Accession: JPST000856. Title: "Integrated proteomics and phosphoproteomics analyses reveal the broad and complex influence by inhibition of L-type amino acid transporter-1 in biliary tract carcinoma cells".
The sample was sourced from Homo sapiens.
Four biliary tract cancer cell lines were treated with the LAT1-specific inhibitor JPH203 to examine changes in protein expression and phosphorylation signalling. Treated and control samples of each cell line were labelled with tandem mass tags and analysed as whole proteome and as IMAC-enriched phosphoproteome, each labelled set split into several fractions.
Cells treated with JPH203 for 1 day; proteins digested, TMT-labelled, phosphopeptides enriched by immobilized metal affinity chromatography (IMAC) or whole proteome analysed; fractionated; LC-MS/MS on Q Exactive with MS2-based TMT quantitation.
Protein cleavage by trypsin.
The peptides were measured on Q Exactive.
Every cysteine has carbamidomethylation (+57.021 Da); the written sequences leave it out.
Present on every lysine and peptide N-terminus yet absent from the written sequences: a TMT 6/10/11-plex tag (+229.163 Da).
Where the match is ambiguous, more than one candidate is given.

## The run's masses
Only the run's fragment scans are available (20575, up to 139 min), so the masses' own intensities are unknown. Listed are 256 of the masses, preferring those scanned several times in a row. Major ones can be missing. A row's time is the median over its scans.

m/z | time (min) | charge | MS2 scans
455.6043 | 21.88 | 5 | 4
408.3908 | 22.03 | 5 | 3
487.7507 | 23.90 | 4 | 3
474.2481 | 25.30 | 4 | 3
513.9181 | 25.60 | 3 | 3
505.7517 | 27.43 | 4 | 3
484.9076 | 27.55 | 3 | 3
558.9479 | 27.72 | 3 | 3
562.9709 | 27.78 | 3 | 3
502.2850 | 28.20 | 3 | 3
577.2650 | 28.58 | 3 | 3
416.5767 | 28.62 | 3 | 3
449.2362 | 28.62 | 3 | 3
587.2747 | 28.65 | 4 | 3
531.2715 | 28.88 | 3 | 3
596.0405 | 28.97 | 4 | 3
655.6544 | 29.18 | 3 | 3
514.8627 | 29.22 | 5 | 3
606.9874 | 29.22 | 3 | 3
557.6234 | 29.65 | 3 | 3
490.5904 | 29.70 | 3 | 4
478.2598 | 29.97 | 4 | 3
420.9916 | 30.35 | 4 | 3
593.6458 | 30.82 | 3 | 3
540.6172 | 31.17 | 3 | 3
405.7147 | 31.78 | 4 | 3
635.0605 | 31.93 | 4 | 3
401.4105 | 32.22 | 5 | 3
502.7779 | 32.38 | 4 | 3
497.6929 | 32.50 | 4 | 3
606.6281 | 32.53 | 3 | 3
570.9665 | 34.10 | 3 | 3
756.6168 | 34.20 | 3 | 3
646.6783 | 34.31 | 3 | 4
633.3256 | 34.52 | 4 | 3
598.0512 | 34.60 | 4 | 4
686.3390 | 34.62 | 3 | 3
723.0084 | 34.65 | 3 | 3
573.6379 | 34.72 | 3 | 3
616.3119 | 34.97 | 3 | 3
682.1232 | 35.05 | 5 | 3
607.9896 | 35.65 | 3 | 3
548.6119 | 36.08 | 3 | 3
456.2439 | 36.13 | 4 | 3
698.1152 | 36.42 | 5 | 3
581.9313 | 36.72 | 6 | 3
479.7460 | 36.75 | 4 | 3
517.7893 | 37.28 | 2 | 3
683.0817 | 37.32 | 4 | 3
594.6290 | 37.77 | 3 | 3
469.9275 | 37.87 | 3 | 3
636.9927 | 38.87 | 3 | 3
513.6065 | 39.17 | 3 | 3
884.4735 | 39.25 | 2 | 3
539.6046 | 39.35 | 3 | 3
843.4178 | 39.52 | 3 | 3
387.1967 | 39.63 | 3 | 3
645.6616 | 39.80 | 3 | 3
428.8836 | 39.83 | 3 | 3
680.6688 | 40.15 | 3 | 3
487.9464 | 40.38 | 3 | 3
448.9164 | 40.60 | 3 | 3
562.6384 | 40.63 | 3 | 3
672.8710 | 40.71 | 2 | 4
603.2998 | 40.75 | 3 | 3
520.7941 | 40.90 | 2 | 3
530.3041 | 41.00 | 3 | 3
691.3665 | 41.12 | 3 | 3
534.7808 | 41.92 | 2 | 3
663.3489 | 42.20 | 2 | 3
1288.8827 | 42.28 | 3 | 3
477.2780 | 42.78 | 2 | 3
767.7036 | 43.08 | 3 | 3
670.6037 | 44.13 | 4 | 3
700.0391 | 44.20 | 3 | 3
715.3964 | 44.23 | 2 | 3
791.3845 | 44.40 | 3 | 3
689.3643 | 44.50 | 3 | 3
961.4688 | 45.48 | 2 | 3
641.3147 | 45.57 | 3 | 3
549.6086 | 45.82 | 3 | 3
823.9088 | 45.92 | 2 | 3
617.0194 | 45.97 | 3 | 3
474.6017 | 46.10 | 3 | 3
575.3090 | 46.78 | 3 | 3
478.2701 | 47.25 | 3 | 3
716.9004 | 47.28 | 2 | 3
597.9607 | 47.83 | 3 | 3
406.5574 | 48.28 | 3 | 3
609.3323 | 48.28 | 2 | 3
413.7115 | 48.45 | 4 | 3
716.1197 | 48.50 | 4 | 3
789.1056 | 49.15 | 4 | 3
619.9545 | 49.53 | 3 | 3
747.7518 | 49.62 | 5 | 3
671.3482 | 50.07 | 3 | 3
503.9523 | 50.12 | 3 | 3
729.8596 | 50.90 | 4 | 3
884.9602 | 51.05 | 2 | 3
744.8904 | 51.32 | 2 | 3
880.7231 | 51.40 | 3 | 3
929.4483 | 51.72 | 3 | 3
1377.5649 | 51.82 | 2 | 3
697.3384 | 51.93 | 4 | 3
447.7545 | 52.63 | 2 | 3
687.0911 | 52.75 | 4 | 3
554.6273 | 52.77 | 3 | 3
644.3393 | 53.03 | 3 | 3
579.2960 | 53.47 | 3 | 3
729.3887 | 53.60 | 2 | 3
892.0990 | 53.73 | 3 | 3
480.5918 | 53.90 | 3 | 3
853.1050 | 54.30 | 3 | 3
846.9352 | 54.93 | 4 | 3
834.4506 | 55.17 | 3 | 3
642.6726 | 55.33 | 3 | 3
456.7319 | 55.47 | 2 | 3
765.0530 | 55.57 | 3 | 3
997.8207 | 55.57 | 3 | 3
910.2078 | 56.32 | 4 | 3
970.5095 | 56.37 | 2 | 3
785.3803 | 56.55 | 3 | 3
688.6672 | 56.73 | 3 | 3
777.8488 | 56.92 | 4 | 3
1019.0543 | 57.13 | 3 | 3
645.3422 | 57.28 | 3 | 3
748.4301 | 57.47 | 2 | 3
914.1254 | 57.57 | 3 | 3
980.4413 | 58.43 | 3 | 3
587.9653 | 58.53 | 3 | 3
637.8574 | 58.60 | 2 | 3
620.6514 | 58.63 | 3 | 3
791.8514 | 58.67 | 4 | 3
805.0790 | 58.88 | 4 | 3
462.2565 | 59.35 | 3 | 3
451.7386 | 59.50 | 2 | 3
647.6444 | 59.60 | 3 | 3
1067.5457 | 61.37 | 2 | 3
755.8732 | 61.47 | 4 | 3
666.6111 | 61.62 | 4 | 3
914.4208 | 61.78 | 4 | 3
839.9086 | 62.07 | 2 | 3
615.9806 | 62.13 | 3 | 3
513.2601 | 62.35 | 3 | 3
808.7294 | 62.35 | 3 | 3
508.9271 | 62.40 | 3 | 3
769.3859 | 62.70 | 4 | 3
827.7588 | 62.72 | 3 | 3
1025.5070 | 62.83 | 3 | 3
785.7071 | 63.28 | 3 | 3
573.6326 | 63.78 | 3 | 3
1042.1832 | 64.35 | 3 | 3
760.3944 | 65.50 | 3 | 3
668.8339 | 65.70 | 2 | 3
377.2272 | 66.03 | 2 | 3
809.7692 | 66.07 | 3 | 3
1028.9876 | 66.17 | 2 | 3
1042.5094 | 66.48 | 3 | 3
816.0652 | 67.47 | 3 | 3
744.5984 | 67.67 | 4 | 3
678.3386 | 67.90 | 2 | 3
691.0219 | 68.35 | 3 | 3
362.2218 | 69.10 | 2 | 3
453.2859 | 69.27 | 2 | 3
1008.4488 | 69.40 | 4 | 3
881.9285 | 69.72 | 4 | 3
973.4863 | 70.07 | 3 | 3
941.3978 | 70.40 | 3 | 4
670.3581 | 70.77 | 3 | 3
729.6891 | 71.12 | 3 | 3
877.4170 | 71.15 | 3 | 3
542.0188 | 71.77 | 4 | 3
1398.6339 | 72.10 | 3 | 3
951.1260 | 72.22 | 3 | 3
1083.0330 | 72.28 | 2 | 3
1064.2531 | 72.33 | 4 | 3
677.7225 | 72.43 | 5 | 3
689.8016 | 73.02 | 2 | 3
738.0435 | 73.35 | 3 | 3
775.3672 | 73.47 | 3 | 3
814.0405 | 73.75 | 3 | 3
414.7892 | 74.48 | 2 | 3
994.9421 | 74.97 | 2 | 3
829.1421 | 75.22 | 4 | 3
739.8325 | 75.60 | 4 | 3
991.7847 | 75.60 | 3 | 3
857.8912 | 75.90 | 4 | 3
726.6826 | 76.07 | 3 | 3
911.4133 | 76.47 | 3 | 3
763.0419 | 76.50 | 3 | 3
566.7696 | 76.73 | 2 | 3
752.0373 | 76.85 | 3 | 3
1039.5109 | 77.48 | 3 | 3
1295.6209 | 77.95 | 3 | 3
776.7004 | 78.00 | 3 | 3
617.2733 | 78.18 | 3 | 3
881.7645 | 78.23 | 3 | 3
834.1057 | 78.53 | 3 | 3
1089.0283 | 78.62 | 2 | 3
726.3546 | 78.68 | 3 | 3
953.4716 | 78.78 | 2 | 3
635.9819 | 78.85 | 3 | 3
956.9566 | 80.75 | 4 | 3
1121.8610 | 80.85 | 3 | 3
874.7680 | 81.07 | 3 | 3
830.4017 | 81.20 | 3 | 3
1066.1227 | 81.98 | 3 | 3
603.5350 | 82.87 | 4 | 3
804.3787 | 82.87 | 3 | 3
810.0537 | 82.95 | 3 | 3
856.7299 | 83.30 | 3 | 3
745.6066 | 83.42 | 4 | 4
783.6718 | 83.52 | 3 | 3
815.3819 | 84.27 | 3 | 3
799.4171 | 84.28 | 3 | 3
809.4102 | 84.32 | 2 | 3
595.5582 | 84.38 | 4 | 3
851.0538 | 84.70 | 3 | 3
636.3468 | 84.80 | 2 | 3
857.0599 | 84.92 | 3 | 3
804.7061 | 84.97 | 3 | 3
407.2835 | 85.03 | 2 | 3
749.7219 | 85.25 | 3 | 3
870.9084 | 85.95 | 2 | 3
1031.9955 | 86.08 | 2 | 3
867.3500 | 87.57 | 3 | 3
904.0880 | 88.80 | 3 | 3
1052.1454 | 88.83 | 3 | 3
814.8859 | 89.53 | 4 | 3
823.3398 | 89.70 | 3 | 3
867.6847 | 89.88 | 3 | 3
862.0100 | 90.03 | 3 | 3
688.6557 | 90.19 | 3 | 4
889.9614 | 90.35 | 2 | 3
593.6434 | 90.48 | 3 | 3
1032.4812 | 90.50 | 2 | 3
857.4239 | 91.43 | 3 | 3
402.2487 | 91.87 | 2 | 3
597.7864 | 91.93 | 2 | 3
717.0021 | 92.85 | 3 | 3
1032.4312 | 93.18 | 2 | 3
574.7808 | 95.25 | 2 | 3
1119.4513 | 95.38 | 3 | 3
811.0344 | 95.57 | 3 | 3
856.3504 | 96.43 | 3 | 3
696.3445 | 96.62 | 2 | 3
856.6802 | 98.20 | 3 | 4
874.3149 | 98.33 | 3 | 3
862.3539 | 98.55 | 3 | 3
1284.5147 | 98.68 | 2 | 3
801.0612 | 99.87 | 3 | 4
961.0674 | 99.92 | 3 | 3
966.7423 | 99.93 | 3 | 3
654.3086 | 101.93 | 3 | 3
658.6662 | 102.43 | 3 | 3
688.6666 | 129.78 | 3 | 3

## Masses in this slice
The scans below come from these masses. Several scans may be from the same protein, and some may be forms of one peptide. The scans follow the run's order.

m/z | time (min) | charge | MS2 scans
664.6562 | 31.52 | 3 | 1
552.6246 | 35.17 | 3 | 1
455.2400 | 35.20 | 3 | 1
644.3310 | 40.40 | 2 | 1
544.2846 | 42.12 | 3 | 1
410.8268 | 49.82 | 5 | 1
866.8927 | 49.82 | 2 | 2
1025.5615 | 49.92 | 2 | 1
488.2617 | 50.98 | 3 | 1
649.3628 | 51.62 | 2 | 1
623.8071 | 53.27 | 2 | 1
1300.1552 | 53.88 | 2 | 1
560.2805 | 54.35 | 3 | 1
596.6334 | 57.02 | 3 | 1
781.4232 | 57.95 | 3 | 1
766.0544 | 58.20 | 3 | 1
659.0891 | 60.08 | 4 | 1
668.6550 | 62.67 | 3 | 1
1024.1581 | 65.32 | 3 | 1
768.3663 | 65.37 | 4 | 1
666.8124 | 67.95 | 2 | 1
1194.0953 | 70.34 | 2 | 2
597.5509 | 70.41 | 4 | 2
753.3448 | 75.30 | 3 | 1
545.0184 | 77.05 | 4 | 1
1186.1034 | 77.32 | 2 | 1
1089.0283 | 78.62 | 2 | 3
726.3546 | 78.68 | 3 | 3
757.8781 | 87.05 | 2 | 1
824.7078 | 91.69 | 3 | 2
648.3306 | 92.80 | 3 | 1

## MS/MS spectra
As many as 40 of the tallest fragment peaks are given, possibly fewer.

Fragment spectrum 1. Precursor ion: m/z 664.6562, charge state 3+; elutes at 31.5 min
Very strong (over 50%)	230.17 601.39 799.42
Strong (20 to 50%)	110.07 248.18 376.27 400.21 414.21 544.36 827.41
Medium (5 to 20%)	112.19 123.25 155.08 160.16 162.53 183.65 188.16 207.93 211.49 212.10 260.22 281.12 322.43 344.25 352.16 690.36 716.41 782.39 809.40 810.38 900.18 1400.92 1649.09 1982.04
Explained peaks: 376.27 = y1 +K, 544.36 = y3 +PA, 601.39 = y4 +G, 716.41 = y5 +D, 690.36 = b4, 827.41 = b5 +H, 414.21 = b5++, 809.40 = b5-H2O, 810.38 = b5-NH3, 799.42 = a5, 212.10 = int PGG, 110.07 = immonium H, 230.17 = intact tag
First choice: RGCSHPGGS(ph)ADGPAK
How sure: highly likely, 90%
Protein: DNA repair protein complementing XP-C cells (XPC, Q01831)

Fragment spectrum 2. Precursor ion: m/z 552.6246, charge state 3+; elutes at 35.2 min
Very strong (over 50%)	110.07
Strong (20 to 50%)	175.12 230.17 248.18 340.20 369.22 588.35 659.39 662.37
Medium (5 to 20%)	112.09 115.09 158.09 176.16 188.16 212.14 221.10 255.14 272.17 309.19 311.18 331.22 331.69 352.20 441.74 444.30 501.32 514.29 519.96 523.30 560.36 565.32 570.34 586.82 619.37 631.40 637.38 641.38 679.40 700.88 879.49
Explained peaks: 175.12 = y1 +R, 272.17 = y2 +P, 369.22 = y3 +P, 679.40 = y6 +PGR, 340.20 = y6++, 331.22 = b1 +T, 444.30 = b2 +L, 501.32 = b3 +G, 588.35 = b4 +S, 659.39 = b5 +A, 158.09 = y1-NH3, 255.14 = y2-NH3, 352.20 = y3-NH3, 565.32 = y5-NH3, 662.37 = y6-NH3, 331.69 = y6-NH3++, 570.34 = b4-H2O, 641.38 = b5-H2O, 879.49 = b7-H3PO4, 560.36 = a4, 631.40 = a5, 519.96 = p-H3PO4+++, 311.18 = int PGR, 110.07 = immonium H, 112.09 = immonium R-NH3, 230.17 = intact tag
First choice: TLGSAHT(ph)PGRPPR
How sure: almost certain, 99%
Protein: Myotubularin-related protein 5 (SBF1, O95248)

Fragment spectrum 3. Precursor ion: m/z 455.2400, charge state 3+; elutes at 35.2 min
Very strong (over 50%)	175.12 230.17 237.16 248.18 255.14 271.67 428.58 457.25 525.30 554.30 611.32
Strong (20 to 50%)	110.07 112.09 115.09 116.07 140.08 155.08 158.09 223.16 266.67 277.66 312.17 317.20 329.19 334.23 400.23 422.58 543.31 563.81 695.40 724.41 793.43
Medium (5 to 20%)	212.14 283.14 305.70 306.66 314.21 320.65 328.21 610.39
Explained peaks: 175.12 = y1 +R, 329.19 = y3 +GP, 400.23 = y4 +A, 457.25 = y5 +G, 554.30 = y6 +P, 277.66 = y6++, 611.32 = y7 +G, 724.41 = y8 +L, 317.20 = b1 +S, 237.16 = b2++ +R, 320.65 = b3++ +S(ph), 158.09 = y1-NH3, 255.14 = y2-NH3, 312.17 = y3-NH3, 793.43 = y9-H3PO4, 271.67 = b3-H3PO4++, 328.21 = b4-H3PO4++, 422.58 = p-H3PO4+++, 155.08 = int GP, 283.14 = int GPGA, 112.09 = immonium R-NH3, 230.17 = intact tag
First choice: SRS(ph)LGPGAGPR
How sure: almost certain, 99%
Protein: Endonuclease III-like protein 1 (NTHL1, P78549)

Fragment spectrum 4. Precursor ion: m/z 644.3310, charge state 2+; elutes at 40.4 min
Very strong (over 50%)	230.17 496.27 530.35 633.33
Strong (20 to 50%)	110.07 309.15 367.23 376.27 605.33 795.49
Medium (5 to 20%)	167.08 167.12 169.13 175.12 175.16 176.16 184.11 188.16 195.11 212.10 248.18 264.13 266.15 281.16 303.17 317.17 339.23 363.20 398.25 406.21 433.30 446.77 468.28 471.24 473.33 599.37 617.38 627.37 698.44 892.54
Explained peaks: none made
First choice: none found

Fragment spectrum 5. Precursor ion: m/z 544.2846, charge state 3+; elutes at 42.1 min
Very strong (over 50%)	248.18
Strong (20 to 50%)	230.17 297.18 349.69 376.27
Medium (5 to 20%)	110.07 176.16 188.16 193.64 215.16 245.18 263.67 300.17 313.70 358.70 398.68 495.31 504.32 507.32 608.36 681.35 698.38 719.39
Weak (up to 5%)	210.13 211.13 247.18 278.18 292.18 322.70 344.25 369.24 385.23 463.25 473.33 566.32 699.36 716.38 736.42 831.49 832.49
Explained peaks: 376.27 = y1 +K, 507.32 = y2 +M, 608.36 = y3 +T, 736.42 = y4 +Q, 193.64 = b1++ +R, 398.68 = b5++, 719.39 = y4-NH3, 263.67 = b3-H3PO4++, 292.18 = b4-H3PO4++, 698.38 = b5-H3PO4, 349.69 = b5-H3PO4++, 463.25 = b7-H3PO4++, 230.17 = intact tag
First choice: RAS(ph)GDVQTMK
How sure: almost certain, 99%
Protein: DENN domain-containing protein 4C (DENND4C, Q5VZ89)

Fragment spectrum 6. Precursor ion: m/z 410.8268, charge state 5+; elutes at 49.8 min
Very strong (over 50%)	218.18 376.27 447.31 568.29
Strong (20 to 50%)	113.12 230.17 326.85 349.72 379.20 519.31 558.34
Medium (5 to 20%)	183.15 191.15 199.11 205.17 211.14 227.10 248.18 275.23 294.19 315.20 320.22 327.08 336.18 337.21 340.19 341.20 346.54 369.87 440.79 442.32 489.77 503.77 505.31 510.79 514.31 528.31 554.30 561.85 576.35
Explained peaks: 376.27 = y1 +K, 447.31 = y2 +A, 576.35 = y3 +E, 337.21 = y4++ +P, 315.20 = b3++ +RSR, 503.77 = b6++ +S(ph)PL, 336.18 = b6+++, 568.29 = b7++ +E, 379.20 = b7+++, 558.34 = y3-H2O, 349.72 = b4-H3PO4++, 519.31 = b7-H3PO4++, 183.15 = int PL-CO, 199.11 = int EP-CO, 211.14 = int PL, 227.10 = int EP, 340.19 = int PLE, 230.17 = intact tag
First choice: RSRS(ph)PLELEPEAK
How sure: almost certain, 98%
Protein: DNA damage-binding protein 2 (DDB2, Q92466)

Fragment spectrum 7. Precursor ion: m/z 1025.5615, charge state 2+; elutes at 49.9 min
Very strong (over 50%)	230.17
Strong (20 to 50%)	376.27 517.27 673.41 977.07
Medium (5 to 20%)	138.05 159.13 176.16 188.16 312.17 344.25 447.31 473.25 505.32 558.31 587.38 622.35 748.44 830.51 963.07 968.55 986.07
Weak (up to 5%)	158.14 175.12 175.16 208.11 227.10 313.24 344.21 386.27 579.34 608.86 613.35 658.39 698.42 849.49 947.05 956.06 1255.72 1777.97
Explained peaks: 376.27 = y1 +K, 447.31 = y2 +A, 673.41 = y4 +PE, 579.34 = y8++, 386.27 = b1 +R, 698.42 = b4-H3PO4, 230.17 = intact tag
First choice: RSRS(ph)PLELEPEAK
How sure: highly likely, 85%
Not ruled out: RS(ph)RSPLELEPEAK, less likely, 15%
Protein: DNA damage-binding protein 2 (DDB2, Q92466)

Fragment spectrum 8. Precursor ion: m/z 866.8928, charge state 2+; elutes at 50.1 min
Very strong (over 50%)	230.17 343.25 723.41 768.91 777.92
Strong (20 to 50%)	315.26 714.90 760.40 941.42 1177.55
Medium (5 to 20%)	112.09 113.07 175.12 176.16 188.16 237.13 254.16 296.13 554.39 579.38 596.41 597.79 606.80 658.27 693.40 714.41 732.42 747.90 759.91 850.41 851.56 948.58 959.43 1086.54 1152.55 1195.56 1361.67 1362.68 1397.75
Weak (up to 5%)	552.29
Explained peaks: 175.12 = y1 +R, 343.25 = b1 +I, 596.41 = b3 +PR, 579.38 = b3-NH3, 948.58 = b7-H3PO4, 315.26 = a1, 112.09 = immonium R-NH3, 230.17 = intact tag
First choice: IPRPS(ph)VSQGCS(ph)R
How sure: about even, 45%
Not ruled out: IPRPSVS(ph)QGCS(ph)R, about even, 40%; anything else, less likely, 15%
Protein: CLIP-associating protein 2 (CLASP2, O75122)

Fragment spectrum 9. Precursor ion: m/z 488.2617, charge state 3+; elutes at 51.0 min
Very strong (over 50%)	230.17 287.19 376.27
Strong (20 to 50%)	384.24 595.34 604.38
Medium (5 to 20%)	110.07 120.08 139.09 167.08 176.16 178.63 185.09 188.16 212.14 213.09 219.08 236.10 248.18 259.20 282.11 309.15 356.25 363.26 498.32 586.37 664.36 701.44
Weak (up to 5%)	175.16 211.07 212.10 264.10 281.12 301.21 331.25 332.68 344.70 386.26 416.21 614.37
Explained peaks: 376.27 = y1 +K, 604.38 = y3 +DL, 701.44 = y4 +P, 287.19 = b1 +G, 384.24 = b2 +P, 595.34 = b4 +PN, 586.37 = y3-H2O, 664.36 = b5-H3PO4, 259.20 = a1, 356.25 = a2, 185.09 = int PD-CO, 212.10 = int PN, 213.09 = int PD, 309.15 = int PPN, 230.17 = intact tag
First choice: GPPNS(ph)PDLK
How sure: almost certain, 99%
Protein: Rho guanine nucleotide exchange factor 18 (ARHGEF18, Q6ZSZ5)

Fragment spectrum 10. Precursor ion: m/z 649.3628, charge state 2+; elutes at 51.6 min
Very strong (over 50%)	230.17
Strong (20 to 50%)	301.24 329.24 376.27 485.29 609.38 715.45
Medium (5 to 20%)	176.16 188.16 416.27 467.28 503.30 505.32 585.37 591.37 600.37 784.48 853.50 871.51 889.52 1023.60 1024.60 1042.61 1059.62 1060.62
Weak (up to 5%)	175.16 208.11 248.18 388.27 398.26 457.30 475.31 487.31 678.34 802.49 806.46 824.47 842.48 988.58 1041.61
Explained peaks: 376.27 = y1 +K, 505.32 = y2 +E, 715.45 = y4 +PI, 329.24 = b1 +V, 416.27 = b2 +S, 487.31 = y2-H2O, 784.48 = y5-H3PO4, 871.51 = y6-H3PO4, 398.26 = b2-H2O, 485.29 = b3-H3PO4, 824.47 = b6-H3PO4, 301.24 = a1, 388.27 = a2, 600.37 = p-H3PO4++, 230.17 = intact tag
First choice: VSS(ph)PIEK
How sure: highly likely, 95%
Protein: Serine/threonine-protein phosphatase 2A regulatory subunit B'' subunit alpha (PPP2R3A, Q06190)

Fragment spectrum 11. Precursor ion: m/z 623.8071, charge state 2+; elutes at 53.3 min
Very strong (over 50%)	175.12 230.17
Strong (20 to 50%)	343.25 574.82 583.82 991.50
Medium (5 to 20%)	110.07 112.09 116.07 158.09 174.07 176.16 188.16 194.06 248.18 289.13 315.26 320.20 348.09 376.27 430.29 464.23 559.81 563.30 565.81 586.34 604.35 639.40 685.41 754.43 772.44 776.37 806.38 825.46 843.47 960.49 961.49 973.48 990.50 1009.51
Explained peaks: 175.12 = y1 +R, 464.23 = y4 +SAM, 563.30 = y5 +V, 343.25 = b1 +L, 430.29 = b2 +S, 158.09 = y1-NH3, 289.13 = y2-NH3, 806.38 = y8-H3PO4, 586.34 = b4-H3PO4, 685.41 = b5-H3PO4, 772.44 = b6-H3PO4, 843.47 = b7-H3PO4, 315.26 = a1, 574.82 = p-H3PO4++, 112.09 = immonium R-NH3, 230.17 = intact tag
First choice: LSSS(ph)VSAMR
How sure: more likely than not, 70%
Not ruled out: LSS(ph)SVSAMR, less likely, 25%
Protein: CLIP-associating protein 2 (CLASP2, O75122)

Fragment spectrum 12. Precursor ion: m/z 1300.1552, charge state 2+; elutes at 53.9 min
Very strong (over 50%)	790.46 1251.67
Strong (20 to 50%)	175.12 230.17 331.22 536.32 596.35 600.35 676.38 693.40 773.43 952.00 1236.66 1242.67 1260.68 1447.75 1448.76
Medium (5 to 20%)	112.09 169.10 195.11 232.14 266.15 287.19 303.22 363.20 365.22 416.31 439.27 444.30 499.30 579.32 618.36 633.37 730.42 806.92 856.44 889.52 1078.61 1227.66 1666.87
Explained peaks: 175.12 = y1 +R, 232.14 = y2 +G, 499.30 = y5 +PAV, 596.35 = y6 +P, 693.40 = y7 +P, 790.46 = y8 +P, 889.52 = y9 +V, 1447.75 = y15, 331.22 = b1 +T, 444.30 = b2 +L, 618.36 = b4 +SS, 579.32 = y6-NH3, 676.38 = y7-NH3, 773.43 = y8-NH3, 600.35 = b4-H2O, 806.92 = b14-H3PO4++, 856.44 = b15-H3PO4++, 303.22 = a1, 416.31 = a2, 169.10 = int PA, 195.11 = int PP, 266.15 = int PPA, 363.20 = int PPPA, 365.22 = int PPAV, 112.09 = immonium R-NH3, 230.17 = intact tag, 1448.76 = y15 13C
First choice: TLSSPS(ph)NRPSGETSVPPPPAVGR
How sure: more likely than not, 80%
Not ruled out: TLSS(ph)PSNRPSGETSVPPPPAVGR, less likely, 10%
Protein: Ataxin-2-like protein (ATXN2L, Q8WWM7)

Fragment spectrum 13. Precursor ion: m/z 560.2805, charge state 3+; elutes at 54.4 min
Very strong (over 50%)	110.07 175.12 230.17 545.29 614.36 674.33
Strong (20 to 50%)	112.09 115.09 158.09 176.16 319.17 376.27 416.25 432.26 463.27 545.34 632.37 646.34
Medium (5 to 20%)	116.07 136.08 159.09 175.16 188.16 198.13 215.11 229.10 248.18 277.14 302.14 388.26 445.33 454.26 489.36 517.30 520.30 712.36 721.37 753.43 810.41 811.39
Explained peaks: 175.12 = y1 +R, 319.17 = y3 +SG, 432.26 = y4 +L, 545.34 = y5 +L, 416.25 = b1 +W, 545.29 = b2 +E, 674.33 = b3 +E, 811.39 = b4 +H, 158.09 = y1-NH3, 215.11 = y2-NH3, 302.14 = y3-NH3, 614.36 = y6-H3PO4, 454.26 = y8-H3PO4++, 388.26 = a1, 517.30 = a2, 646.34 = a3, 110.07 = immonium H, 112.09 = immonium R-NH3, 159.09 = immonium W, 230.17 = intact tag
First choice: WEEHRS(ph)LLSGR
How sure: almost certain, 99%
Protein: Desmoglein-2 (DSG2, Q14126)

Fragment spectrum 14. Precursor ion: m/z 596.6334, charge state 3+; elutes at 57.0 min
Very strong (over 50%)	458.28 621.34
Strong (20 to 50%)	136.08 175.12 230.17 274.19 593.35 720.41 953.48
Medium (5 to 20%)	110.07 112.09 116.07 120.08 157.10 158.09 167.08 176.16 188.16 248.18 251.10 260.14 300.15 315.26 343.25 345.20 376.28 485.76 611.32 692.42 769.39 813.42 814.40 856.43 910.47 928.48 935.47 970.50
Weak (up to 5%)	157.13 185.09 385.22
Explained peaks: 175.12 = y1 +R, 274.19 = y2 +V, 343.25 = b1 +L, 458.28 = b2 +D, 621.34 = b3 +Y, 720.41 = b4 +V, 158.09 = y1-NH3, 385.22 = y3-H2O, 970.50 = y9-H3PO4, 485.76 = y9-H3PO4++, 315.26 = a1, 593.35 = a3, 692.42 = a4, 112.09 = immonium R-NH3, 136.08 = immonium Y, 230.17 = intact tag
First choice: LDYVPS(ph)SASREVR
How sure: less likely, 35%
Not ruled out: LDYVPSSAS(ph)REVR, less likely, 35%; LDYVPSS(ph)ASREVR, less likely, 30%
Protein: Protein FAM83H (FAM83H, Q6ZRV2)

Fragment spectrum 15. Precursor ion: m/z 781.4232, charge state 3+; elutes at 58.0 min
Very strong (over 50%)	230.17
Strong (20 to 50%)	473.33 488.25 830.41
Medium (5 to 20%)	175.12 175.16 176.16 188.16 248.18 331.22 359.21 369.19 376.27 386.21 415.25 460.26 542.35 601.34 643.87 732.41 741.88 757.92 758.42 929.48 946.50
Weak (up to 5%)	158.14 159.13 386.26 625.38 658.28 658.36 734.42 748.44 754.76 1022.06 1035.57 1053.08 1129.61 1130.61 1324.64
Explained peaks: 376.27 = y1 +K, 473.33 = y2 +P, 359.21 = b1 +E, 488.25 = b2 +E, 601.34 = b3 +L, 658.36 = b4 +G, 830.41 = b6 +GD, 929.48 = b7 +V, 643.87 = b8++ +K, 757.92 = b10++ +VE, 542.35 = y3-H3PO4, 331.22 = a1, 460.26 = a2, 230.17 = intact tag, 758.42 = b10++ 13C
First choice: EELGGDVKVESTS(ph)PK
How sure: highly likely, 90%
Not ruled out: EELGGDVKVES(ph)TSPK, less likely, 5%
Protein: Lysine-specific demethylase 5C (KDM5C, P41229)

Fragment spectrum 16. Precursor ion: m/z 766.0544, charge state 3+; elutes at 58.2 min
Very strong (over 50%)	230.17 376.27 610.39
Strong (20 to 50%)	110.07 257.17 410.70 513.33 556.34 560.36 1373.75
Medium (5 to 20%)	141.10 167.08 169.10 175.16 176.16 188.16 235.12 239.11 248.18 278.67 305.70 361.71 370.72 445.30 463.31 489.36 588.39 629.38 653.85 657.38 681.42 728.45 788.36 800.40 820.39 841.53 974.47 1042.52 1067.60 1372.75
Explained peaks: 376.27 = y1 +K, 513.33 = y2 +H, 257.17 = y2++, 610.39 = y3 +P, 305.70 = y3++, 681.42 = y4 +A, 1067.60 = y8, 974.47 = y15-H2O++, 556.34 = b3-H3PO4, 278.67 = b3-H3PO4++, 820.39 = b5-H3PO4, 410.70 = b5-H3PO4++, 141.10 = int AP-CO, 169.10 = int AP, 235.12 = int PH, 110.07 = immonium H, 230.17 = intact tag
First choice: TRS(ph)PS(ph)PTLGESLAPHK
How sure: more likely than not, 75%
Not ruled out: T(ph)RSPS(ph)PTLGESLAPHK, less likely, 10%
Protein: Pleckstrin homology-like domain family B member 1 (PHLDB1, Q86UU1)

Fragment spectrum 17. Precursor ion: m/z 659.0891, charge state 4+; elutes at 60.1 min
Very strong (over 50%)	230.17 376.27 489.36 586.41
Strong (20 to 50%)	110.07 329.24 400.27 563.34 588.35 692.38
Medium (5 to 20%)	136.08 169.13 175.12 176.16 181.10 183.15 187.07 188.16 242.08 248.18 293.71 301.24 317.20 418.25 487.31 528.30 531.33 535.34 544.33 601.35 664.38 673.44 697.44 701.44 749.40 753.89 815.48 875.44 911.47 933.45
Explained peaks: 376.27 = y1 +K, 489.36 = y2 +L, 586.41 = y3 +P, 293.71 = y3++, 329.24 = b1 +V, 400.27 = b2 +A, 563.34 = b3 +Y, 692.38 = b4 +E, 749.40 = b5 +G, 697.44 = y4-H2O, 933.45 = b7-H3PO4, 753.89 = b10-H3PO4++, 875.44 = b13-H3PO4++, 301.24 = a1, 535.34 = a3, 664.38 = a4, 187.07 = int EG, 487.31 = int EK, 544.33 = int EKG, 601.35 = int KGEG, 136.08 = immonium Y, 230.17 = intact tag
First choice: VAYEGS(ph)DSEKGEGAEPLK
How sure: more likely than not, 65%
Not ruled out: VAYEGSDS(ph)EKGEGAEPLK, less likely, 30%
Protein: Endonuclease III-like protein 1 (NTHL1, P78549)

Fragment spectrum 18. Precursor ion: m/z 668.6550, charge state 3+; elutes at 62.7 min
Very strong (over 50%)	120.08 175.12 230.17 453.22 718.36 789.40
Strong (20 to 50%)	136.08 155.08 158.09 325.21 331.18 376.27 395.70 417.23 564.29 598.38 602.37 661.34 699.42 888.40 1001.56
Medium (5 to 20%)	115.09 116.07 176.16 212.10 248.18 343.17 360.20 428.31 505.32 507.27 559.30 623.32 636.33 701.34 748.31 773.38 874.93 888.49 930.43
Explained peaks: 175.12 = y1 +R, 360.20 = y4 +GGA, 507.27 = y5 +F, 564.29 = y6 +G, 661.34 = y7 +P, 331.18 = y7++, 718.36 = y8 +G, 789.40 = y9 +A, 1001.56 = y11 +LV, 158.09 = y1-NH3, 343.17 = y4-NH3, 701.34 = y8-NH3, 395.70 = b5-H3PO4++, 453.22 = b6-H3PO4++, 559.30 = b8-H3PO4++, 623.32 = b10-H3PO4++, 155.08 = int GP, 212.10 = int GPG, 120.08 = immonium F, 136.08 = immonium Y, 230.17 = intact tag
First choice: YGS(ph)RDDLVAGPGFGGAR
How sure: almost certain, 99%
Protein: Palmitoyltransferase ZDHHC8 (ZDHHC8, Q9ULC8)

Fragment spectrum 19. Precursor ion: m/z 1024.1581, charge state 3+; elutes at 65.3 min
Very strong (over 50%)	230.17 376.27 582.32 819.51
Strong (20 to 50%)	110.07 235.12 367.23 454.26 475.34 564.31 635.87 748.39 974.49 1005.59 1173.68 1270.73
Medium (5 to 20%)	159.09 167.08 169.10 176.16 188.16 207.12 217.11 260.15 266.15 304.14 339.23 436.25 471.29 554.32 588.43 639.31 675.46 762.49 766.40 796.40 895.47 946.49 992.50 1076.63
Explained peaks: 376.27 = y1 +K, 475.34 = y2 +V, 588.43 = y3 +I, 675.46 = y4 +S, 762.49 = y5 +S, 819.51 = y6 +G, 1005.59 = y7 +W, 1076.63 = y8 +A, 1173.68 = y9 +P, 1270.73 = y10 +P, 635.87 = y10++, 367.23 = b1 +H, 454.26 = b2 +S, 582.32 = b3 +Q, 766.40 = b5 +PS, 992.50 = b7 +PE, 436.25 = b2-H2O, 564.31 = b3-H2O, 748.39 = b5-H2O, 974.49 = b7-H2O, 339.23 = a1, 554.32 = a3, 169.10 = int PA, 207.12 = int PH-CO, 235.12 = int PH, 266.15 = int PPA, 110.07 = immonium H, 159.09 = immonium W, 230.17 = intact tag
First choice: HSQPSPEPHS(ph)PT(ph)EPPAWGSSIVK
How sure: more likely than not, 80%
Not ruled out: HSQPS(ph)PEPHS(ph)PTEPPAWGSSIVK, less likely, 15%
Protein: DENN domain-containing protein 4C (DENND4C, Q5VZ89)

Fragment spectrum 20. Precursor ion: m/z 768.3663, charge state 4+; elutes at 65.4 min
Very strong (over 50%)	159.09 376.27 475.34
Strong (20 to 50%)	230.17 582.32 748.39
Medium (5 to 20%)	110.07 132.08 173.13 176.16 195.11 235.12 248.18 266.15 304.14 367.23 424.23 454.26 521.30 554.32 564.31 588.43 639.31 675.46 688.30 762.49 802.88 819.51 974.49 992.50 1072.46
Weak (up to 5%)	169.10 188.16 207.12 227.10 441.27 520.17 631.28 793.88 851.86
Explained peaks: 376.27 = y1 +K, 475.34 = y2 +V, 588.43 = y3 +I, 675.46 = y4 +S, 762.49 = y5 +S, 819.51 = y6 +G, 367.23 = b1 +H, 454.26 = b2 +S, 582.32 = b3 +Q, 1072.46 = b7, 564.31 = b3-H2O, 748.39 = b5-H3PO4, 974.49 = b7-H3PO4, 688.30 = b10-H3PO4++, 851.86 = b13-H3PO4++, 554.32 = a3, 169.10 = int PA, 195.11 = int PP, 207.12 = int PH-CO, 227.10 = int PE, 235.12 = int PH, 266.15 = int PPA, 110.07 = immonium H, 159.09 = immonium W, 230.17 = intact tag
First choice: HSQPS(ph)PEPHS(ph)PTEPPAWGSSIVK
How sure: highly likely, 95%
Protein: DENN domain-containing protein 4C (DENND4C, Q5VZ89)

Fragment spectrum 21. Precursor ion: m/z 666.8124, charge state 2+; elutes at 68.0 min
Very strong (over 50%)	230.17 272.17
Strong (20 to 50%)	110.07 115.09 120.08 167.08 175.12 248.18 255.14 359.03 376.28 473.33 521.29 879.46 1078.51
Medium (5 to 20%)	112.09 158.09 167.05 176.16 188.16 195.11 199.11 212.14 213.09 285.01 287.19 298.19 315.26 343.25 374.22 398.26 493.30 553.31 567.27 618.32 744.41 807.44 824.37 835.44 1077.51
Explained peaks: 175.12 = y1 +R, 272.17 = y2 +P, 287.19 = b1 +G, 374.22 = b2 +S, 521.29 = b3 +F, 158.09 = y1-NH3, 255.14 = y2-NH3, 493.30 = a3, 112.09 = immonium R-NH3, 120.08 = immonium F, 230.17 = intact tag
First choice: GSFPS(ph)FEPR
How sure: almost certain, 99%
Protein: Membrane-associated tyrosine- and threonine-specific cdc2-inhibitory kinase (PKMYT1, Q99640)

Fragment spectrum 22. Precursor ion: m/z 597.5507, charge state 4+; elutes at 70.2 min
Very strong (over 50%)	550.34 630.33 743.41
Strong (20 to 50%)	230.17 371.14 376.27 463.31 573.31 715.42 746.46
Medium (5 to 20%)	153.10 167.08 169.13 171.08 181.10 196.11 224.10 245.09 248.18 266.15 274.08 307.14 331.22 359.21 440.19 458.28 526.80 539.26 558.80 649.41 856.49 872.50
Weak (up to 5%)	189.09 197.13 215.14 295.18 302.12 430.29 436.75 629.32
Explained peaks: 376.27 = y1 +K, 463.31 = y2 +S, 550.34 = y3 +S, 649.41 = y4 +V, 746.46 = y5 +P, 359.21 = b1 +E, 458.28 = b2 +V, 573.31 = b3 +D, 630.33 = b4 +G, 743.41 = b5 +L, 856.49 = b6 +L, 872.50 = y7-H3PO4, 436.75 = y7-H3PO4++, 558.80 = y9-H3PO4++, 331.22 = a1, 430.29 = a2, 715.42 = a5, 169.13 = int PV-CO, 171.08 = int TS-H2O, 189.09 = int TS, 197.13 = int PV, 215.14 = int LT, 245.09 = int PM(ox), 302.12 = int PM(ox)G, 230.17 = intact tag
First choice: EVDGLLTSEPM(ox)GS(ph)PVSSK
How sure: almost certain, 98%
Protein: Ataxin-2-like protein (ATXN2L, Q8WWM7)

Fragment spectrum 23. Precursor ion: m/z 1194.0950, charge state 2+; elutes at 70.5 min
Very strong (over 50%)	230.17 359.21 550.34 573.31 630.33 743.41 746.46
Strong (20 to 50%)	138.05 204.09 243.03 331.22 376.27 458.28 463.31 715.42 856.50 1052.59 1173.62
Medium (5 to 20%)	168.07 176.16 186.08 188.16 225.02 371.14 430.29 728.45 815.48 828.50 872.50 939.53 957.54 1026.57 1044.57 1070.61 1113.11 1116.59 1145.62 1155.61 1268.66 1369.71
The same neutral mass as scan 22, at another charge and at about the same time. The peaks in common include that scan's b3, b4, b5, b6, y1, y2, y3 and y5.
Explained peaks: 376.27 = y1 +K, 463.31 = y2 +S, 550.34 = y3 +S, 746.46 = y5 +PV, 359.21 = b1 +E, 458.28 = b2 +V, 573.31 = b3 +D, 630.33 = b4 +G, 743.41 = b5 +L, 856.50 = b6 +L, 957.54 = b7 +T, 1044.57 = b8 +S, 1173.62 = b9 +E, 728.45 = y5-H2O, 815.48 = y6-H3PO4, 872.50 = y7-H3PO4, 1116.59 = y9-H3PO4, 939.53 = b7-H2O, 1026.57 = b8-H2O, 1155.61 = b9-H2O, 331.22 = a1, 430.29 = a2, 715.42 = a5, 828.50 = a6, 1145.62 = a9, 230.17 = intact tag
First choice: EVDGLLTSEPM(ox)GS(ph)PVSSK
How sure: almost certain, 99%
Protein: Ataxin-2-like protein (ATXN2L, Q8WWM7)

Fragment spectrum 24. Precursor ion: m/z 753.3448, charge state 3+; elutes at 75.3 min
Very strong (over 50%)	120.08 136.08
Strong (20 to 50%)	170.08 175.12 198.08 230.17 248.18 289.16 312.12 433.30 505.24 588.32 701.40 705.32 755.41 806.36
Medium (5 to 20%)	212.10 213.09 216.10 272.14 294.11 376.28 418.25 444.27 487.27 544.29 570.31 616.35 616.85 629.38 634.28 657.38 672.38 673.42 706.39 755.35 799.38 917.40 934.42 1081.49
Explained peaks: 175.12 = y1 +R, 289.16 = y2 +N, 505.24 = y4 +SE, 634.28 = y5 +E, 705.32 = y6 +A, 806.36 = y7 +T, 934.42 = y8 +Q, 1081.49 = y9 +F, 418.25 = b2 +ST, 799.38 = b5 +S(ph)TL, 272.14 = y2-NH3, 917.40 = y8-NH3, 487.27 = b3-H3PO4, 588.32 = b4-H3PO4, 701.40 = b5-H3PO4, 216.10 = int SQ, 120.08 = immonium F, 136.08 = immonium Y, 230.17 = intact tag
First choice: STS(ph)TLYSQFQTAESENR
How sure: more likely than not, 75%
Not ruled out: STST(ph)LYSQFQTAESENR, less likely, 20%
Protein: Myotubularin-related protein 5 (SBF1, O95248)

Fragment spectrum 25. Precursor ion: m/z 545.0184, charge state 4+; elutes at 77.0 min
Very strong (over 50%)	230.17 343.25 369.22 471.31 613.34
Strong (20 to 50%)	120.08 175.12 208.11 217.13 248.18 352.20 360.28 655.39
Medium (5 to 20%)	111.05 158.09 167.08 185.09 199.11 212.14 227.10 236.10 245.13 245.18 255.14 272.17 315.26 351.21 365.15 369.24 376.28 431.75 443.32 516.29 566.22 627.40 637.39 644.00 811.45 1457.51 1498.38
Explained peaks: 175.12 = y1 +R, 272.17 = y2 +P, 369.22 = y3 +P, 516.29 = y4 +F, 613.34 = y5 +P, 343.25 = b1 +L, 471.31 = b2 +Q, 655.39 = b4 +PS, 158.09 = y1-NH3, 255.14 = y2-NH3, 351.21 = y3-H2O, 352.20 = y3-NH3, 637.39 = b4-H2O, 811.45 = b6-H3PO4, 315.26 = a1, 443.32 = a2, 627.40 = a4, 167.08 = int PS-H2O, 185.09 = int PS, 199.11 = int PE-CO, 217.13 = int PF-CO, 227.10 = int PE, 245.13 = int PF, 120.08 = immonium F, 230.17 = intact tag
First choice: LQPSSS(ph)PENSLDPFPPR
How sure: more likely than not, 75%
Not ruled out: LQPSS(ph)SPENSLDPFPPR, less likely, 10%; LQPSSSPENS(ph)LDPFPPR, less likely, 5%
Protein: Ataxin-2-like protein (ATXN2L, Q8WWM7)

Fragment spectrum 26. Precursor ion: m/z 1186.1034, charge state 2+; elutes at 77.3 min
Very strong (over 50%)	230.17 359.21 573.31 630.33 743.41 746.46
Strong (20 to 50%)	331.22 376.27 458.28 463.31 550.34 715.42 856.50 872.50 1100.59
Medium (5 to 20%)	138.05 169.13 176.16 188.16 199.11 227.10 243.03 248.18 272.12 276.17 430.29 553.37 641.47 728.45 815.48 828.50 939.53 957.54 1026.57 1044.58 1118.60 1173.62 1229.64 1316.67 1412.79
Compared with scan 22, the neutral mass is about 15.98 Da lighter. The peaks in common include that scan's b3, b4, b5, b6, y1, y2, y3 and y5.
Explained peaks: 376.27 = y1 +K, 463.31 = y2 +S, 550.34 = y3 +S, 746.46 = y5 +PV, 359.21 = b1 +E, 458.28 = b2 +V, 573.31 = b3 +D, 630.33 = b4 +G, 743.41 = b5 +L, 856.50 = b6 +L, 957.54 = b7 +T, 1044.58 = b8 +S, 1173.62 = b9 +E, 728.45 = y5-H2O, 815.48 = y6-H3PO4, 872.50 = y7-H3PO4, 1100.59 = y9-H3PO4, 1229.64 = y10-H3PO4, 1316.67 = y11-H3PO4, 939.53 = b7-H2O, 1026.57 = b8-H2O, 331.22 = a1, 430.29 = a2, 715.42 = a5, 828.50 = a6, 199.11 = int EP-CO, 227.10 = int EP, 272.12 = int VDG, 230.17 = intact tag
First choice: EVDGLLTSEPMGS(ph)PVSSK
How sure: highly likely, 90%
Protein: Ataxin-2-like protein (ATXN2L, Q8WWM7)

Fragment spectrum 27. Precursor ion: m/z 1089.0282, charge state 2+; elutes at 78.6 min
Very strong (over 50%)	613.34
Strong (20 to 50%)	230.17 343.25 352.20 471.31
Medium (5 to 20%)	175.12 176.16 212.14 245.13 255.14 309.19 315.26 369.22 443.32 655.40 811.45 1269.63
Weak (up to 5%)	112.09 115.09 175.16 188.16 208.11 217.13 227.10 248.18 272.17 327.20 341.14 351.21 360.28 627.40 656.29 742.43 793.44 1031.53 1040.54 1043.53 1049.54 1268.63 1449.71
Explained peaks: 175.12 = y1 +R, 272.17 = y2 +P, 369.22 = y3 +P, 613.34 = y5 +PF, 1268.63 = y11, 343.25 = b1 +L, 471.31 = b2 +Q, 655.40 = b4 +PS, 742.43 = b5 +S, 255.14 = y2-NH3, 351.21 = y3-H2O, 352.20 = y3-NH3, 811.45 = b6-H3PO4, 315.26 = a1, 443.32 = a2, 627.40 = a4, 217.13 = int PF-CO, 227.10 = int PE, 245.13 = int PF, 341.14 = int PEN, 656.29 = int PENSLD, 112.09 = immonium R-NH3, 230.17 = intact tag
First choice: LQPSSS(ph)PENSLDPFPPR
How sure: almost certain, 98%
Protein: Ataxin-2-like protein (ATXN2L, Q8WWM7)

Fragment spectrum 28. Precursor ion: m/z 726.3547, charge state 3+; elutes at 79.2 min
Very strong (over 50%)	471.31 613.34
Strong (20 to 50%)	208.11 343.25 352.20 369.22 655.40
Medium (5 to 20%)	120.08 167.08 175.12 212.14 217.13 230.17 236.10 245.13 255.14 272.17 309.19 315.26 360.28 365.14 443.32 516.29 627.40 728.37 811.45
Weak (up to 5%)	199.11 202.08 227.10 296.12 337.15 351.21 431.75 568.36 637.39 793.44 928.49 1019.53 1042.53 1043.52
Same neutral mass as scan 27, in a different charge state. Shared peaks include that scan's b1, b2, b4, y1, y2, y3 and y5.
Explained peaks: 175.12 = y1 +R, 272.17 = y2 +P, 369.22 = y3 +P, 516.29 = y4 +F, 613.34 = y5 +P, 728.37 = y6 +D, 928.49 = y8 +SL, 1042.53 = y9 +N, 343.25 = b1 +L, 471.31 = b2 +Q, 568.36 = b3 +P, 655.40 = b4 +S, 255.14 = y2-NH3, 351.21 = y3-H2O, 352.20 = y3-NH3, 637.39 = b4-H2O, 811.45 = b6-H3PO4, 315.26 = a1, 443.32 = a2, 627.40 = a4, 199.11 = int PE-CO, 202.08 = int NS, 217.13 = int PF-CO, 227.10 = int PE, 245.13 = int PF, 120.08 = immonium F, 230.17 = intact tag, 1043.52 = y9 13C
First choice: LQPSSS(ph)PENSLDPFPPR
How sure: more likely than not, 75%
Not ruled out: LQPSS(ph)SPENSLDPFPPR, less likely, 20%
Protein: Ataxin-2-like protein (ATXN2L, Q8WWM7)

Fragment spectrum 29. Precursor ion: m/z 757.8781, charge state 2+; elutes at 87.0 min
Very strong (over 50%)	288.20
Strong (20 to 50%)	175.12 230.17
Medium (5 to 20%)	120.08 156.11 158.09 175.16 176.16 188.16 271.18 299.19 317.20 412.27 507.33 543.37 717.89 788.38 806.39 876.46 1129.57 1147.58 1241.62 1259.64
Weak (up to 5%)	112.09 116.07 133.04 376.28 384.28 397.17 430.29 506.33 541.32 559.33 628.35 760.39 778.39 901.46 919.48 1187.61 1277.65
Explained peaks: 175.12 = y1 +R, 288.20 = y2 +L, 876.46 = y7, 397.17 = b1 +S(ph), 158.09 = y1-NH3, 271.18 = y2-NH3, 412.27 = b2-H3PO4, 541.32 = b3-H3PO4, 628.35 = b4-H3PO4, 788.38 = b5-H3PO4, 901.46 = b6-H3PO4, 1129.57 = b8-H3PO4, 112.09 = immonium R-NH3, 133.04 = immonium C(cam), 230.17 = intact tag
First choice: S(ph)LESCLLDLR
How sure: more likely than not, 70%
Not ruled out: SLES(ph)CLLDLR, less likely, 25%
Protein: Protein FAM83H (FAM83H, Q6ZRV2)

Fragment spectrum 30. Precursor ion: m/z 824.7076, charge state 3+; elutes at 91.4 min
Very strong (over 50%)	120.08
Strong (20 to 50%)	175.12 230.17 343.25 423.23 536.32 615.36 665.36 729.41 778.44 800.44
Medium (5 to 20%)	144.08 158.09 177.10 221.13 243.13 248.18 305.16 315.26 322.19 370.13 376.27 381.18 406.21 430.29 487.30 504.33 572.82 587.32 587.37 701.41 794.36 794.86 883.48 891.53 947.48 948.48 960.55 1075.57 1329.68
Explained peaks: 175.12 = y1 +R, 322.19 = y2 +F, 423.23 = y3 +T, 536.32 = y4 +I, 665.36 = y5 +E, 778.44 = y6 +L, 891.53 = y7 +L, 343.25 = b1 +L, 430.29 = b2 +S, 487.30 = b3 +G, 615.36 = b4 +Q, 729.41 = b5 +N, 800.44 = b6 +A, 947.48 = b7 +M(ox), 158.09 = y1-NH3, 305.16 = y2-NH3, 406.21 = y3-NH3, 960.55 = y8-H3PO4, 1075.57 = y9-H3PO4, 883.48 = b7-CH4SO, 315.26 = a1, 587.37 = a4, 701.41 = a5, 243.13 = int LE, 120.08 = immonium F, 230.17 = intact tag, 948.48 = b7 13C
First choice: LSGQNAM(ox)GS(ph)QDS(ph)LLEITFR
How sure: almost certain, 99%
Protein: Carboxyl-terminal PDZ ligand of neuronal nitric oxide synthase protein (NOS1AP, O75052)

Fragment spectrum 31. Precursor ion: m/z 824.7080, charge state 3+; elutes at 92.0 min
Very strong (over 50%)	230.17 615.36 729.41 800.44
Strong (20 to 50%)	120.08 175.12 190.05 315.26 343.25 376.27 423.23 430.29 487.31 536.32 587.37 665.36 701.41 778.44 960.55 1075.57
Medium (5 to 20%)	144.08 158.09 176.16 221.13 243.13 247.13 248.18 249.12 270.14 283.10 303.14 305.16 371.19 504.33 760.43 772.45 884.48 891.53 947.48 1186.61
The same precursor as scan 30. The peaks in common include scan 30's b6, b7, y1, y3, y4, y5, y6 and y7.
Explained peaks: 175.12 = y1 +R, 423.23 = y3 +TF, 536.32 = y4 +I, 665.36 = y5 +E, 778.44 = y6 +L, 891.53 = y7 +L, 343.25 = b1 +L, 430.29 = b2 +S, 487.31 = b3 +G, 615.36 = b4 +Q, 729.41 = b5 +N, 800.44 = b6 +A, 947.48 = b7 +M(ox), 158.09 = y1-NH3, 305.16 = y2-NH3, 760.43 = y6-H2O, 960.55 = y8-H3PO4, 1075.57 = y9-H3PO4, 315.26 = a1, 587.37 = a4, 701.41 = a5, 772.45 = a6, 221.13 = int TF-CO, 243.13 = int LE, 249.12 = int TF, 120.08 = immonium F, 230.17 = intact tag
First choice: LSGQNAM(ox)GS(ph)QDS(ph)LLEITFR
How sure: almost certain, 99%
Protein: Carboxyl-terminal PDZ ligand of neuronal nitric oxide synthase protein (NOS1AP, O75052)

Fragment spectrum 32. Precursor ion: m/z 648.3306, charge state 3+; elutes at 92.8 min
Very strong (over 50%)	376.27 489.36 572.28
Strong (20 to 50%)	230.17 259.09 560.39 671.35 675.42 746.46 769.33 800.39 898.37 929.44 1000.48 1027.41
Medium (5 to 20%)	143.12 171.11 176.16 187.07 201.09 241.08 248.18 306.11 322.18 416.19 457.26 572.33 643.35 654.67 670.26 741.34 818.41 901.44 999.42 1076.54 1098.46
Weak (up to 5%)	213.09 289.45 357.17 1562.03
Explained peaks: 376.27 = y1 +K, 489.36 = y2 +L, 560.39 = y3 +A, 675.42 = y4 +D, 746.46 = y5 +A, 670.26 = b4, 769.33 = b5 +V, 898.37 = b6 +E, 1027.41 = b7 +E, 1098.46 = b8 +A, 457.26 = b3-H3PO4, 572.28 = b4-H3PO4, 671.35 = b5-H3PO4, 800.39 = b6-H3PO4, 929.44 = b7-H3PO4, 1000.48 = b8-H3PO4, 741.34 = a5, 999.42 = a7, 143.12 = int AV-CO, 171.11 = int AV, 187.07 = int AD, 201.09 = int EA, 241.08 = int EE-H2O, 259.09 = int EE, 357.17 = int AVAD, 230.17 = intact tag
First choice: TGS(ph)DVEEAVADALK
How sure: more likely than not, 80%
Not ruled out: T(ph)GSDVEEAVADALK, less likely, 20%
Protein: CLIP-associating protein 2 (CLASP2, O75122)

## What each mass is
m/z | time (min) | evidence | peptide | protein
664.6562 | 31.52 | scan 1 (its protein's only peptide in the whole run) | RGCSHPGGS(ph)ADGPAK | XPC (rests on one peptide)
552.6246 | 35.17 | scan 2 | TLGSAHT(ph)PGRPPR | SBF1
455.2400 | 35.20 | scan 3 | SRS(ph)LGPGAGPR | NTHL1
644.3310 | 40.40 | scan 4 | unassigned | -
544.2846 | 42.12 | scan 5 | RAS(ph)GDVQTMK | DENND4C
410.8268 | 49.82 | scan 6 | RSRS(ph)PLELEPEAK | DDB2
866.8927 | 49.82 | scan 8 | IPRPS(ph)VSQGCS(ph)R (site uncertain) | CLASP2
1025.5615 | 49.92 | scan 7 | RSRS(ph)PLELEPEAK (site uncertain) | DDB2
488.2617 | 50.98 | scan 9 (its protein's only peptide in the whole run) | GPPNS(ph)PDLK | ARHGEF18 (rests on one peptide)
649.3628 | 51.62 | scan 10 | VSS(ph)PIEK | PPP2R3A
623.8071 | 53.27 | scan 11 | LSSS(ph)VSAMR (site uncertain) | CLASP2
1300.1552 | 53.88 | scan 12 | TLSSPS(ph)NRPSGETSVPPPPAVGR (site uncertain) | ATXN2L
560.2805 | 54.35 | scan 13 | WEEHRS(ph)LLSGR | DSG2
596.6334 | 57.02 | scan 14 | LDYVPS(ph)SASREVR (site uncertain) | FAM83H
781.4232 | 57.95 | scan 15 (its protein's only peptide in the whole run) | EELGGDVKVESTS(ph)PK (site uncertain) | KDM5C (rests on one peptide)
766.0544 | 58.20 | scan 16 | TRS(ph)PS(ph)PTLGESLAPHK (site uncertain) | PHLDB1
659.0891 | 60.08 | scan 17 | VAYEGS(ph)DSEKGEGAEPLK (site uncertain) | NTHL1
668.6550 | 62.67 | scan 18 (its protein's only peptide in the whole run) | YGS(ph)RDDLVAGPGFGGAR | ZDHHC8 (rests on one peptide)
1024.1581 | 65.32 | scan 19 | HSQPSPEPHS(ph)PT(ph)EPPAWGSSIVK (site uncertain) | DENND4C
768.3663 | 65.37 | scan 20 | HSQPS(ph)PEPHS(ph)PTEPPAWGSSIVK | DENND4C
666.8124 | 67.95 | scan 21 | GSFPS(ph)FEPR | PKMYT1
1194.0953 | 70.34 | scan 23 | EVDGLLTSEPM(ox)GS(ph)PVSSK | ATXN2L
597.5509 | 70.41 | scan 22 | EVDGLLTSEPM(ox)GS(ph)PVSSK | ATXN2L
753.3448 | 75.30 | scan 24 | STS(ph)TLYSQFQTAESENR (site uncertain) | SBF1
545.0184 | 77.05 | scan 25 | LQPSSS(ph)PENSLDPFPPR (site uncertain) | ATXN2L
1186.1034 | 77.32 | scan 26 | EVDGLLTSEPMGS(ph)PVSSK | ATXN2L
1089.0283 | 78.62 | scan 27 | LQPSSS(ph)PENSLDPFPPR | ATXN2L
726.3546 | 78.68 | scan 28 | LQPSSS(ph)PENSLDPFPPR (site uncertain) | ATXN2L
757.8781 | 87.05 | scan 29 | S(ph)LESCLLDLR (site uncertain) | FAM83H
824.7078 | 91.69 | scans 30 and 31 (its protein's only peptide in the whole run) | LSGQNAM(ox)GS(ph)QDS(ph)LLEITFR | NOS1AP (rests on one peptide)
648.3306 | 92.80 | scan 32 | TGS(ph)DVEEAVADALK (site uncertain) | CLASP2

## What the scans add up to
- Scans 2 and 24: 2 peptides of Myotubularin-related protein 5 (SBF1, O95248). These scans cover residues 1028-1040 and 1747-1763 of its 1868 residues.
- Scans 3 and 17: 2 peptides of Endonuclease III-like protein 1 (NTHL1, P78549). These scans cover residues 12-22 and 58-75 of its 304 residues.
- Scans 5, 19 and 20: 2 peptides of DENN domain-containing protein 4C (DENND4C, Q5VZ89). These scans cover residues 964-986 and 1611-1620 of its 1909 residues.
- Scans 8, 11 and 32: 3 peptides of CLIP-associating protein 2 (CLASP2, O75122). These scans cover residues 519-530, 582-590 and 594-607 of its 1294 residues.
- Scans 12, 22, 23, 25, 26, 27 and 28: 3 peptides of Ataxin-2-like protein (ATXN2L, Q8WWM7). These scans cover residues 421-443, 554-570 and 582-599 of its 1075 residues.
- Scans 14 and 29: 2 peptides of Protein FAM83H (FAM83H, Q6ZRV2). These scans cover residues 508-520 and 785-794 of its 1179 residues.